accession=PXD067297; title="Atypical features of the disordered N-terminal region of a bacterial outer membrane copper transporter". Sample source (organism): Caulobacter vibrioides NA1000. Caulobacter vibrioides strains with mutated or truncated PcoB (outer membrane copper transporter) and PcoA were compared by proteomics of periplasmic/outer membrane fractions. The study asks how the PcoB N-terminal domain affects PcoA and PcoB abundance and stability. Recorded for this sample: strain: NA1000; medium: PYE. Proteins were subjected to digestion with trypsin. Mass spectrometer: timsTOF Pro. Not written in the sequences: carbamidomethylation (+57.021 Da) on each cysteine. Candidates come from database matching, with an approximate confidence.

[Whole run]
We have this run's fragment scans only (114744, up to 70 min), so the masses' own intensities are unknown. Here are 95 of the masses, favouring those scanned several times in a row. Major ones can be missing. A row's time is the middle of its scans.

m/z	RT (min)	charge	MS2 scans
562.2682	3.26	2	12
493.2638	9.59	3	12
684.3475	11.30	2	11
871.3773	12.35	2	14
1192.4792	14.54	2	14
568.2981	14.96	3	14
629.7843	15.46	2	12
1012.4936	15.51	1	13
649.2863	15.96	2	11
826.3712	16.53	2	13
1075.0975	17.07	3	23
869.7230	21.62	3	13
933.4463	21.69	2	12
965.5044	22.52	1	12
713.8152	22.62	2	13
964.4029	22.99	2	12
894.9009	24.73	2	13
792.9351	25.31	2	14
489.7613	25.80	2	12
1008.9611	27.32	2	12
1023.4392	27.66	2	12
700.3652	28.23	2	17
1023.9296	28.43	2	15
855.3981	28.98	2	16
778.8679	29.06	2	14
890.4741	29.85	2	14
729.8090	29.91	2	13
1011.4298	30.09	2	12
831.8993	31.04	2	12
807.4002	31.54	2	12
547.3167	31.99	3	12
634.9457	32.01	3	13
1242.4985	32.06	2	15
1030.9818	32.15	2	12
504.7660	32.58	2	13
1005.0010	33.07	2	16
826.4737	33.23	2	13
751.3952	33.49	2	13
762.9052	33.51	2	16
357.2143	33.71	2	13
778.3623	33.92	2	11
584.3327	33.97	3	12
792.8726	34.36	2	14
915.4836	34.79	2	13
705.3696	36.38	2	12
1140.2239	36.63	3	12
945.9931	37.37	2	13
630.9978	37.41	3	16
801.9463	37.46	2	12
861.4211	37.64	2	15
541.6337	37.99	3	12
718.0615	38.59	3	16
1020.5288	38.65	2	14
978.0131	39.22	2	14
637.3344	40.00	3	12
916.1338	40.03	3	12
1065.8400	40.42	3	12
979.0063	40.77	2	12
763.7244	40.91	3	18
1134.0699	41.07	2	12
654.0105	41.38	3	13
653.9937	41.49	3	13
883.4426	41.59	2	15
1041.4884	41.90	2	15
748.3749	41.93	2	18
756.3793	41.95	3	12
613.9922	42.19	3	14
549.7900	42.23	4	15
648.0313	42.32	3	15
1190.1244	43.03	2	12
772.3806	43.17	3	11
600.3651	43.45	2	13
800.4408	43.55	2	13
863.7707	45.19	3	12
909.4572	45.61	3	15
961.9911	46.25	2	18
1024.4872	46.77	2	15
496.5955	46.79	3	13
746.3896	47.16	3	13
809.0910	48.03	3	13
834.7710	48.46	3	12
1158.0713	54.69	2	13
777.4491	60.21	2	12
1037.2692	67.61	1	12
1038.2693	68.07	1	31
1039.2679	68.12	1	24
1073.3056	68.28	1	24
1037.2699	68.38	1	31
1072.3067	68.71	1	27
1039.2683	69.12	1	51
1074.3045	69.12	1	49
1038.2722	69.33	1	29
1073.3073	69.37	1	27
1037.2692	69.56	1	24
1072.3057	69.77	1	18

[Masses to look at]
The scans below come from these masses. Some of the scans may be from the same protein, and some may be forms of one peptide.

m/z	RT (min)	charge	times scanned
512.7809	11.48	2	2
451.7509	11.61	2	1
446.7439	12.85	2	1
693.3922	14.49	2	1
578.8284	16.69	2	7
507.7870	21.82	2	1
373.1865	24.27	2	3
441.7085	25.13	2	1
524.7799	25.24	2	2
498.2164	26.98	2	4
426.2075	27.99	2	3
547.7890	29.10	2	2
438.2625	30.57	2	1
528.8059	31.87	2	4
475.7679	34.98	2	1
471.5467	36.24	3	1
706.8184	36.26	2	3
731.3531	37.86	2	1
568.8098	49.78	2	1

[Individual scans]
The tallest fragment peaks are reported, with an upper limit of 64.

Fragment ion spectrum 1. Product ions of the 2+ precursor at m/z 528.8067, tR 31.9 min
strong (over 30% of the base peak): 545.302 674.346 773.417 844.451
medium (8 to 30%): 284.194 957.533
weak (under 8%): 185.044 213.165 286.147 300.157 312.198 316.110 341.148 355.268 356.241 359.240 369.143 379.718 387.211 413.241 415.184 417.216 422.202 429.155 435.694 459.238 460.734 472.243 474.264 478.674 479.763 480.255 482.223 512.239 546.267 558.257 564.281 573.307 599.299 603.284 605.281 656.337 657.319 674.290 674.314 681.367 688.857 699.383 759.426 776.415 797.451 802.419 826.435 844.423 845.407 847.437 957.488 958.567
Ranking:
1. VLAVEADALR	near certain, 99%
From: Arabinose-5-phosphate isomerase (CCNA_02346, A0A0H3CA79)
What each peak is: 359.24 is y3, 474.26 is y4, 545.30 is y5, 674.35 is y6, 773.42 is y7, 387.21 is y7²⁺, 844.45 is y8, 957.53 is y9, 284.19 is b3, 656.34 is y6-H2O, 657.32 is y6-NH3, 826.44 is y8-H2O, 300.16 is int. AVE, 413.24 is int. LAVE, 415.18 is int. VEAD

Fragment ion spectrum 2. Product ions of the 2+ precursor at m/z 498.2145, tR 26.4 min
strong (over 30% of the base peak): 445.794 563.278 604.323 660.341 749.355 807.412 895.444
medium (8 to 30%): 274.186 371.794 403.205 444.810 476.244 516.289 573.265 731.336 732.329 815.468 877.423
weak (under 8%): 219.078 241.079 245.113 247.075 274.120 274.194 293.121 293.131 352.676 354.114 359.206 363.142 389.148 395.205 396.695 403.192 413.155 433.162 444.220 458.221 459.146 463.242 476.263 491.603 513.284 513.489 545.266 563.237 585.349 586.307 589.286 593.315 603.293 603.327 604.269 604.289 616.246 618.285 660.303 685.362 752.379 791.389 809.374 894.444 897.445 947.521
Ranking:
1. DMWSSDVR	near certain, 98%
From: Phenylalanine--tRNA ligase alpha subunit (pheS, B8H307)
What each peak is: 274.19 is y2, 476.24 is y4, 563.28 is y5, 749.36 is y6, 247.08 is b2, 545.27 is y5-H2O, 731.34 is y6-H2O, 732.33 is y6-NH3, 219.08 is a2
Apparently also in the isolation window: VSFGSIGGGGR, charge 2, m/z 497.26; its peaks: 403.21 is y5, 516.29 is y6, 660.34 is y8, 807.41 is y9, 894.44 is y10

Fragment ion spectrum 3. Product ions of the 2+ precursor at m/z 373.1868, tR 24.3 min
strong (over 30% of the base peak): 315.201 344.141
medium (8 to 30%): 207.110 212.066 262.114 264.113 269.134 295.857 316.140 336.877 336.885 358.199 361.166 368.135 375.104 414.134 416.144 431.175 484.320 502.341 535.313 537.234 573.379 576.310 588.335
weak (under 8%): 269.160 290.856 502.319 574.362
Ranking: none found

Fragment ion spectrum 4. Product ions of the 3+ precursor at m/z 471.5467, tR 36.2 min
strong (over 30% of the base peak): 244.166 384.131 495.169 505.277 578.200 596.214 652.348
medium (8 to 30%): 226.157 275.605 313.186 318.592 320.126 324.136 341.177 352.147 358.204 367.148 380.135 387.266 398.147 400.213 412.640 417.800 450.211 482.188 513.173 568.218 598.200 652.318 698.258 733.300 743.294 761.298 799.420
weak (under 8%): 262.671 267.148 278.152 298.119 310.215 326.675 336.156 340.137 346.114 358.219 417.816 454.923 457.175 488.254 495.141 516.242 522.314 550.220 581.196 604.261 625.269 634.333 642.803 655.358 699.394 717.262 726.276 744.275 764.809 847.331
Ranking:
1. EMHDTFFFNPK	near certain, 99%
From: Phenylalanine--tRNA ligase alpha subunit (pheS, B8H307)
What each peak is: 244.17 is y2, 358.20 is y3, 505.28 is y4, 652.35 is y5, 326.68 is y5²⁺, 799.42 is y6, 400.21 is y6²⁺, 398.15 is b3, 513.17 is b4, 761.30 is b6, 226.16 is y2-H2O, 341.18 is y3-NH3, 488.25 is y4-NH3, 380.14 is b3-H2O, 495.17 is b4-H2O, 596.21 is b5-H2O, 743.29 is b6-H2O, 733.30 is a6, 384.13 is int. MHD

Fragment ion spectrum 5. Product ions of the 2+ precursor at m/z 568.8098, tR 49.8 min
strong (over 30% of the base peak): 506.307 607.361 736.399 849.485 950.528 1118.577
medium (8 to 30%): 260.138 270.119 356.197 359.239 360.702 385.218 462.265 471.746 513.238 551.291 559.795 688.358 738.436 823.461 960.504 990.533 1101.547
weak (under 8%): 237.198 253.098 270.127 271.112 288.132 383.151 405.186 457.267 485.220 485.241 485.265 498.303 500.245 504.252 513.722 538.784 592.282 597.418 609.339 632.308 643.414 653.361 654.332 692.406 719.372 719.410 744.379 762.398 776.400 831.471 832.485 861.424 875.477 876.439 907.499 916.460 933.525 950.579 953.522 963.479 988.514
Ranking:
1. WTLETFLAR	near certain, 99%
From: Phenylalanine--tRNA ligase alpha subunit (pheS, B8H307)
What each peak is: 359.24 is y3, 506.31 is y4, 607.36 is y5, 736.40 is y6, 849.49 is y7, 950.53 is y8, 288.13 is b2, 719.37 is y6-NH3, 831.47 is y7-H2O, 270.13 is b2-H2O, 260.14 is a2, 559.80 is precursor-H2O²⁺

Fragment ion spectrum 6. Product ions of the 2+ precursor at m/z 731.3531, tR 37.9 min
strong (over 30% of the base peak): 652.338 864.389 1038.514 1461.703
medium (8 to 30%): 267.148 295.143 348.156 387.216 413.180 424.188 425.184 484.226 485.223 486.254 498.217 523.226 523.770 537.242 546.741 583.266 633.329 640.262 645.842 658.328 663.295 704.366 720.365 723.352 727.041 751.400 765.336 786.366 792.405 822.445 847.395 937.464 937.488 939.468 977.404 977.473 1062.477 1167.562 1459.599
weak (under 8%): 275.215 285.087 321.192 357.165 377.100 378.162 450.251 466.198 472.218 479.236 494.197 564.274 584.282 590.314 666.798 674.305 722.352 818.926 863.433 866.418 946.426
Ranking:
1. FFETDAVTTQFR	near certain, 99%
From: Phenylalanine--tRNA ligase alpha subunit (pheS, B8H307)
What each peak is: 450.25 is y3, 652.34 is y5, 751.40 is y6, 822.45 is y7, 937.46 is y8, 1038.51 is y9, 1167.56 is y10, 584.28 is y10²⁺, 295.14 is b2, 424.19 is b3, 640.26 is b5, 267.15 is a2, 722.35 is precursor-H2O²⁺, 1461.70 is precursor, 378.16 is int. FET

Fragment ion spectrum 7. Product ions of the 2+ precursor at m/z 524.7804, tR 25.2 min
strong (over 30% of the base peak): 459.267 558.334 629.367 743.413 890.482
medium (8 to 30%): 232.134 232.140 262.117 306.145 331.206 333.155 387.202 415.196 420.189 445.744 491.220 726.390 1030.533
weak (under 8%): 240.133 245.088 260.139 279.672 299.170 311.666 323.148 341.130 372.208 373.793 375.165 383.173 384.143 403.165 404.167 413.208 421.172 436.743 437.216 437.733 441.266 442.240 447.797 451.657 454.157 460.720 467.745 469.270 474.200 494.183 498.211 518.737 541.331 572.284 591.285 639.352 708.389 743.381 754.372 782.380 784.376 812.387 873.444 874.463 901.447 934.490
Ranking:
1. SAFNAVQVGR	near certain, 99%
From: Arabinose-5-phosphate isomerase (CCNA_02346, A0A0H3CA79)
What each peak is: 232.14 is y2, 331.21 is y3, 459.27 is y4, 558.33 is y5, 279.67 is y5²⁺, 629.37 is y6, 743.41 is y7, 372.21 is y7²⁺, 890.48 is y8, 445.74 is y8²⁺, 306.15 is b3, 420.19 is b4, 491.22 is b5, 442.24 is y4-NH3, 726.39 is y7-NH3, 873.44 is y8-NH3, 403.17 is b4-NH3, 474.20 is b5-NH3, 572.28 is b6-H2O, 262.12 is int. FN, 299.17 is int. AVQ, 333.16 is int. AFN

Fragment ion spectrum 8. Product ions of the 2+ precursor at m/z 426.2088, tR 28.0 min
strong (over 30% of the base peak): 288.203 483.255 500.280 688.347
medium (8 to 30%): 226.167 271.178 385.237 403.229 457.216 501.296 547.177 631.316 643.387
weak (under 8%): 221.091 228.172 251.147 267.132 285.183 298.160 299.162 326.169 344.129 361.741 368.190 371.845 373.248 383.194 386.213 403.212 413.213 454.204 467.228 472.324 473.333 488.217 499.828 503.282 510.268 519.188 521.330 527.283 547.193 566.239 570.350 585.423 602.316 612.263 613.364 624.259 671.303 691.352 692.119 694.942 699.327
Ranking:
1. YGMPDLR	near certain, 99%
From: Phenylalanine--tRNA ligase alpha subunit (pheS, B8H307)
What each peak is: 288.20 is y2, 403.23 is y3, 500.28 is y4, 631.32 is y5, 688.35 is y6, 221.09 is b2, 271.18 is y2-NH3, 483.26 is y4-NH3, 326.17 is int. PDL, 344.13 is int. MPD

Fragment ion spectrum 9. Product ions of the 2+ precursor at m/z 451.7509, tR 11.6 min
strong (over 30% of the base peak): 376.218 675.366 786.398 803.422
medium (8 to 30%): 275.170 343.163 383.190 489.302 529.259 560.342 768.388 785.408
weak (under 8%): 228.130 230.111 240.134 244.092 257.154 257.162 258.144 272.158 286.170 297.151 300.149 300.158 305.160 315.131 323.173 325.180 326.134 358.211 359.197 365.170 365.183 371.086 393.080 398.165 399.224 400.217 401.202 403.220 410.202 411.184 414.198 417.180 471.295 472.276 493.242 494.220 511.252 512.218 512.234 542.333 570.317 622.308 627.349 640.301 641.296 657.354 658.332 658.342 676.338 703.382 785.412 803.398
Ranking:
1. VQDAITQK	near certain, 99%
From: Phenylalanine--tRNA ligase alpha subunit (pheS, B8H307)
What each peak is: 275.17 is y2, 376.22 is y3, 489.30 is y4, 560.34 is y5, 675.37 is y6, 803.42 is y7, 343.16 is b3, 414.20 is b4, 257.16 is y2-H2O, 258.14 is y2-NH3, 358.21 is y3-H2O, 359.20 is y3-NH3, 471.30 is y4-H2O, 472.28 is y4-NH3, 542.33 is y5-H2O, 272.16 is y5-NH3²⁺, 657.35 is y6-H2O, 658.34 is y6-NH3, 785.41 is y7-H2O, 786.40 is y7-NH3, 326.13 is b3-NH3, 230.11 is int. TQ, 244.09 is int. QD, 315.13 is int. QDA, 401.20 is int. DAIT

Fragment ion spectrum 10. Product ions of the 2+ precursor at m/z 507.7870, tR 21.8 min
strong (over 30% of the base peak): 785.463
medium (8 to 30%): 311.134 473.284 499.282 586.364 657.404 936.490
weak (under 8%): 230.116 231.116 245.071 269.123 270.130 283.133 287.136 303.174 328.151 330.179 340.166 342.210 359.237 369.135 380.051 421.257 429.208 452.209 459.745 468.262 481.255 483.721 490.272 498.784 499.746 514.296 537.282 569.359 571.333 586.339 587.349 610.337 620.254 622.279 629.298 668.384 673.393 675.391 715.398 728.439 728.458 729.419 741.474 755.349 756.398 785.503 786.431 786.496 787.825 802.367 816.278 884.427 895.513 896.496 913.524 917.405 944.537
Ranking:
1. TQGAAINALR	near certain, 99%
From: Phenylalanine--tRNA ligase alpha subunit (pheS, B8H307)
What each peak is: 359.24 is y3, 473.28 is y4, 586.36 is y5, 657.40 is y6, 728.44 is y7, 785.46 is y8, 913.52 is y9, 230.12 is b2, 287.14 is b3, 429.21 is b5, 342.21 is y3-NH3, 896.50 is y9-NH3, 269.12 is b3-H2O, 340.17 is b4-H2O, 498.78 is precursor-H2O²⁺, 499.28 is precursor-NH3²⁺

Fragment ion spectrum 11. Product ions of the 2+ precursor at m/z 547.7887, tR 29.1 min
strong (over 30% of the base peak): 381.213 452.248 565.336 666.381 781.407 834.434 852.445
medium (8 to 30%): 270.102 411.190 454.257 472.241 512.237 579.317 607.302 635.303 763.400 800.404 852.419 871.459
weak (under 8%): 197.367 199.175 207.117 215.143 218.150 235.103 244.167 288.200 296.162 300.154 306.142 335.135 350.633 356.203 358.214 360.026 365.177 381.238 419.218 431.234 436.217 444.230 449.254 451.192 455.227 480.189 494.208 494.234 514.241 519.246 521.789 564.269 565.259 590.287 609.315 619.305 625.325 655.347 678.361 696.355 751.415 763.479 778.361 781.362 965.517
Ranking:
1. ELADTLAYAK	near certain, 99%
From: Arabinose-5-phosphate isomerase (CCNA_02346, A0A0H3CA79)
What each peak is: 218.15 is y2, 381.21 is y3, 452.25 is y4, 565.34 is y5, 666.38 is y6, 781.41 is y7, 852.45 is y8, 965.52 is y9, 763.40 is y7-H2O, 834.43 is y8-H2O, 296.16 is b3-H2O, 411.19 is b4-H2O, 512.24 is b5-H2O, 625.33 is b6-H2O, 696.36 is b7-H2O, 215.14 is a2, 300.15 is int. LAD, 306.14 is int. AYA

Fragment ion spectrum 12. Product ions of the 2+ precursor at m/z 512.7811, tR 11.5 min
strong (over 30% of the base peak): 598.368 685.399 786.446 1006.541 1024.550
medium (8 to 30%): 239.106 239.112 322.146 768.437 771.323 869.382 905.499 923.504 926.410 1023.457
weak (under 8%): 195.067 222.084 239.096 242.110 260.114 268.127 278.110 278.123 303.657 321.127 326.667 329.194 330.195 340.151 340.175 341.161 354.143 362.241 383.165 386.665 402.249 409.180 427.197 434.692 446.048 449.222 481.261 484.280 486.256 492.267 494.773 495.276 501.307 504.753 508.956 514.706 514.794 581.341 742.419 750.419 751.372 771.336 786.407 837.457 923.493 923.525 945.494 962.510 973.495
Ranking:
1. THTSPVQVR	near certain, 99%
From: Phenylalanine--tRNA ligase alpha subunit (pheS, B8H307)
What each peak is: 402.25 is y3, 501.31 is y4, 598.37 is y5, 685.40 is y6, 786.45 is y7, 923.50 is y8, 239.11 is b2, 427.20 is b4, 751.37 is b7, 484.28 is y4-NH3, 581.34 is y5-NH3, 768.44 is y7-H2O, 905.50 is y8-H2O, 322.15 is b3-H2O, 409.18 is b4-H2O, 1024.55 is precursor

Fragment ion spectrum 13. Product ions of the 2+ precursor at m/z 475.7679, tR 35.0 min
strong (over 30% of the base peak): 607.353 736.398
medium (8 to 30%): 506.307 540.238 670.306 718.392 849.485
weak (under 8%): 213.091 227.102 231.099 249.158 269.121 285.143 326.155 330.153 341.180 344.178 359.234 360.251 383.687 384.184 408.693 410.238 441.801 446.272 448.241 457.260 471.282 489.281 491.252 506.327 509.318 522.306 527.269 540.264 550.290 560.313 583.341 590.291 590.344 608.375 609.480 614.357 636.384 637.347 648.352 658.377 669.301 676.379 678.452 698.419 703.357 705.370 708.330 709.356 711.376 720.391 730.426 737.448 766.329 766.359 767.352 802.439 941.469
Relative to scan 5, the neutral mass is about 186.08 Da lighter. Recurring here: that scan's y3, y4, y5, y6 and y7.
Ranking:
1. TLETFLAR	near certain, 99%
From: Phenylalanine--tRNA ligase alpha subunit (pheS, B8H307)
What each peak is: 359.23 is y3, 506.31 is y4, 607.35 is y5, 736.40 is y6, 849.49 is y7, 344.18 is b3, 705.37 is b6, 489.28 is y4-NH3, 718.39 is y6-H2O

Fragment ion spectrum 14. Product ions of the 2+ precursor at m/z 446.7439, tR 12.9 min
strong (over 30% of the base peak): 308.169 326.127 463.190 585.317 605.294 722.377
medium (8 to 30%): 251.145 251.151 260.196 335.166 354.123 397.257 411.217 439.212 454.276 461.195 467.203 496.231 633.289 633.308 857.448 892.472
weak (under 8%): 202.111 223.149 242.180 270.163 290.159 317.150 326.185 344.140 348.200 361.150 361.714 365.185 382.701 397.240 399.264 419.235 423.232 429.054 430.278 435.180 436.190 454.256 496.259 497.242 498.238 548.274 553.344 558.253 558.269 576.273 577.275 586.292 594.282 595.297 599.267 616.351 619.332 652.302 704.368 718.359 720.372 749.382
Ranking:
1. GIHMGHLK	near certain, 99%
From: Phenylalanine--tRNA ligase alpha subunit (pheS, B8H307)
What each peak is: 260.20 is y2, 397.26 is y3, 454.28 is y4, 585.32 is y5, 722.38 is y6, 308.17 is b3, 439.21 is b4, 496.23 is b5, 633.29 is b6, 317.15 is b6²⁺, 290.16 is b3-H2O, 411.22 is a4, 605.29 is a6, 251.15 is int. IH, 326.13 is int. HMG, 463.19 is int. HMGH

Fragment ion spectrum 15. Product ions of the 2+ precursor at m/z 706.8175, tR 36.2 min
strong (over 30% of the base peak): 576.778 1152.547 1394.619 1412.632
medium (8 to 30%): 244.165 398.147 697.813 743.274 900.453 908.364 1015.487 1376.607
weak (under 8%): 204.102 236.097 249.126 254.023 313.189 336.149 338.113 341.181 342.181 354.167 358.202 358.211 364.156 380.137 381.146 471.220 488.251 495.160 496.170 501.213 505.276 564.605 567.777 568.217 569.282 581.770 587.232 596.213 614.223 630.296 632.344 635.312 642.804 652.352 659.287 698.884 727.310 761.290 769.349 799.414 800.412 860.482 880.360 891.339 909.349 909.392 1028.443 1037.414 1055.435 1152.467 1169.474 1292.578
The same neutral mass as scan 4, at another charge and at about the same time. Shared peaks include scan 4's b3, b6, y2, y3, y4, y5 and y6.
Ranking:
1. EMHDTFFFNPK	near certain, 99%
From: Phenylalanine--tRNA ligase alpha subunit (pheS, B8H307)
What each peak is: 244.17 is y2, 358.21 is y3, 505.28 is y4, 652.35 is y5, 799.41 is y6, 900.45 is y7, 1015.49 is y8, 1152.55 is y9, 576.78 is y9²⁺, 398.15 is b3, 614.22 is b5, 761.29 is b6, 381.15 is b6²⁺, 908.36 is b7, 1055.44 is b8, 1169.47 is b9, 341.18 is y3-NH3, 488.25 is y4-NH3, 635.31 is y5-NH3, 567.78 is y9-H2O²⁺, 380.14 is b3-H2O, 495.16 is b4-H2O, 596.21 is b5-H2O, 743.27 is b6-H2O, 1037.41 is b8-H2O, 880.36 is a7, 697.81 is precursor-H2O²⁺, 1412.63 is precursor, 249.13 is int. TF, 501.21 is int. HDTF

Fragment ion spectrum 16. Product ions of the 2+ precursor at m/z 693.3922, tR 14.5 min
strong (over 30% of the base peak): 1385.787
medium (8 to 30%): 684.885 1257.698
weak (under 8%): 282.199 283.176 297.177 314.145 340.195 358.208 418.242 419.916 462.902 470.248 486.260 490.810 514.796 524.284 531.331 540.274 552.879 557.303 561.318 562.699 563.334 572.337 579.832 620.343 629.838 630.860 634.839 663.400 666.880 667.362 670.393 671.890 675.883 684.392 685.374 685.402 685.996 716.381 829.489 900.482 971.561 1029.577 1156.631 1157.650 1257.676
Ranking:
1. KTQGAAINALRDK	near certain, 99%
From: Phenylalanine--tRNA ligase alpha subunit (pheS, B8H307)
What each peak is: 418.24 is y3, 531.33 is y4, 829.49 is y7, 971.56 is y9, 514.80 is y10²⁺, 1156.63 is y11, 1257.70 is y12, 358.21 is b3, 486.26 is b5, 557.30 is b6, 670.39 is b7, 620.34 is b12²⁺, 340.20 is b3-H2O, 540.27 is b6-NH3, 684.39 is precursor-H2O²⁺, 684.89 is precursor-NH3²⁺, 1385.79 is precursor

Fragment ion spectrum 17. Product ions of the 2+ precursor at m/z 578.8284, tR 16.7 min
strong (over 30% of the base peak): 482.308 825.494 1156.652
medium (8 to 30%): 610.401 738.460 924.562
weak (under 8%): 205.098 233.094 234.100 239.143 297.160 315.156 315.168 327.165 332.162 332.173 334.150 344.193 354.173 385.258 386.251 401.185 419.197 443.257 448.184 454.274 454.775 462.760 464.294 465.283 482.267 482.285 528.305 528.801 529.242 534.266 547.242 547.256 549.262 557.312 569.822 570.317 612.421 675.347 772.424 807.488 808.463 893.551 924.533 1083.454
Ranking:
1. TMVSQKPPIR	near certain, 99%
From: Phenylalanine--tRNA ligase alpha subunit (pheS, B8H307)
What each peak is: 385.26 is y3, 482.31 is y4, 610.40 is y5, 738.46 is y6, 825.49 is y7, 924.56 is y8, 528.31 is y9²⁺, 233.09 is b2, 332.16 is b3, 419.20 is b4, 547.26 is b5, 675.35 is b6, 464.29 is y4-H2O, 465.28 is y4-NH3, 807.49 is y7-H2O, 808.46 is y7-NH3, 454.27 is y8-NH3²⁺, 401.19 is b4-H2O, 529.24 is b5-H2O, 205.10 is a2, 569.82 is precursor-H2O²⁺, 570.32 is precursor-NH3²⁺, 1156.65 is precursor, 315.17 is int. VSQ, 344.19 is int. SQK, 454.78 is y8-NH3²⁺ 13C

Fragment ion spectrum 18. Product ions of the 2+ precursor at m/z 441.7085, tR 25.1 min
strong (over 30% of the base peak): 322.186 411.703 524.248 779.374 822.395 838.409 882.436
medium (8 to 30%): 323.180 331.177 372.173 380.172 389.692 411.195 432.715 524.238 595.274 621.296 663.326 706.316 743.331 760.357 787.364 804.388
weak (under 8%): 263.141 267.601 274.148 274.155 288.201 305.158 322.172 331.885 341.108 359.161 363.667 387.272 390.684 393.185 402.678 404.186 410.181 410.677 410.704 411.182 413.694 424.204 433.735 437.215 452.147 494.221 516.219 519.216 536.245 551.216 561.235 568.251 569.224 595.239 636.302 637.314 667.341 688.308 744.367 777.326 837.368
Ranking:
1. GFT[Dehydrated]ASDFR	toss-up, 40%
2. none of these	toss-up, 60%
From: Arabinose-5-phosphate isomerase (CCNA_02346, A0A0H3CA79), if the peptide is right
What each peak is: 322.19 is y2, 437.22 is y3, 524.25 is y4, 595.27 is y5, 561.24 is b6, 305.16 is y2-NH3, 404.19 is y7-H2O²⁺

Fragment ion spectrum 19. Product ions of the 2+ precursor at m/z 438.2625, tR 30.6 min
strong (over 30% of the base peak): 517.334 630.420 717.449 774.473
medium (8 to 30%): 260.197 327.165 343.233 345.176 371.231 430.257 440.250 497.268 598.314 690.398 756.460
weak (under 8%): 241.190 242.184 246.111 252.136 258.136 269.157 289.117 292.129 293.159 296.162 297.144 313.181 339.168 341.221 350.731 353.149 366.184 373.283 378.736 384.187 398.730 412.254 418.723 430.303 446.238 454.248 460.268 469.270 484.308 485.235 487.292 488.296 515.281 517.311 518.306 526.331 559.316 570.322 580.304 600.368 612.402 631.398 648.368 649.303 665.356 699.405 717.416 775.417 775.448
Ranking:
1. TGSISGLLK	near certain, 99%
From: Phenylalanine--tRNA ligase alpha subunit (pheS, B8H307)
What each peak is: 260.20 is y2, 373.28 is y3, 430.30 is y4, 517.33 is y5, 630.42 is y6, 717.45 is y7, 774.47 is y8, 246.11 is b3, 242.18 is y2-H2O, 612.40 is y6-H2O, 756.46 is y8-H2O, 378.74 is y8-H2O²⁺, 485.24 is b6-H2O, 598.31 is b7-H2O, 345.18 is int. GSIS, 371.23 is int. ISGL

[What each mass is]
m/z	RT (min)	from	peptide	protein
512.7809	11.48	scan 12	THTSPVQVR	pheS
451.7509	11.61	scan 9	VQDAITQK	pheS
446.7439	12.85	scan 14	GIHMGHLK	pheS
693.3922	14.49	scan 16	KTQGAAINALRDK	pheS
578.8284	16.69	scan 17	TMVSQKPPIR	pheS
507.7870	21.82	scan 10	TQGAAINALR	pheS
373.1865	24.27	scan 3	unknown	-
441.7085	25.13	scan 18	GFT[Dehydrated]ASDFR (only a guess)	Arabinose-5-phosphate isomerase (A0A0H3CA79), if the peptide is right
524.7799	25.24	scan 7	SAFNAVQVGR	Arabinose-5-phosphate isomerase (A0A0H3CA79)
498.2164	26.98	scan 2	DMWSSDVR	pheS
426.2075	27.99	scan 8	YGMPDLR	pheS
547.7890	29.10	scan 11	ELADTLAYAK	Arabinose-5-phosphate isomerase (A0A0H3CA79)
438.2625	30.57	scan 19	TGSISGLLK	pheS
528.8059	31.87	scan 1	VLAVEADALR	Arabinose-5-phosphate isomerase (A0A0H3CA79)
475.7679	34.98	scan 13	TLETFLAR	pheS
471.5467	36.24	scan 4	EMHDTFFFNPK	pheS
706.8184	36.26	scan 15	EMHDTFFFNPK	pheS
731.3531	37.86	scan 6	FFETDAVTTQFR	pheS
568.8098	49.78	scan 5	WTLETFLAR	pheS

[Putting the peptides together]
- Scans 1, 7 and 11: 3 peptides of Arabinose-5-phosphate isomerase (CCNA_02346, A0A0H3CA79). These scans cover residues 2-11, 13-22 and 105-114 of its 318 residues. Scan 18 may belong here too.
- Scans 2, 4, 5, 6, 8, 9, 10, 12, 13, 14, 15, 16, 17 and 19: 13 peptides of Phenylalanine--tRNA ligase alpha subunit (pheS, B8H307). These scans cover residues 35-43, 54-74, 153-163, 173-191, 222-250 and 323-337 of its 357 residues.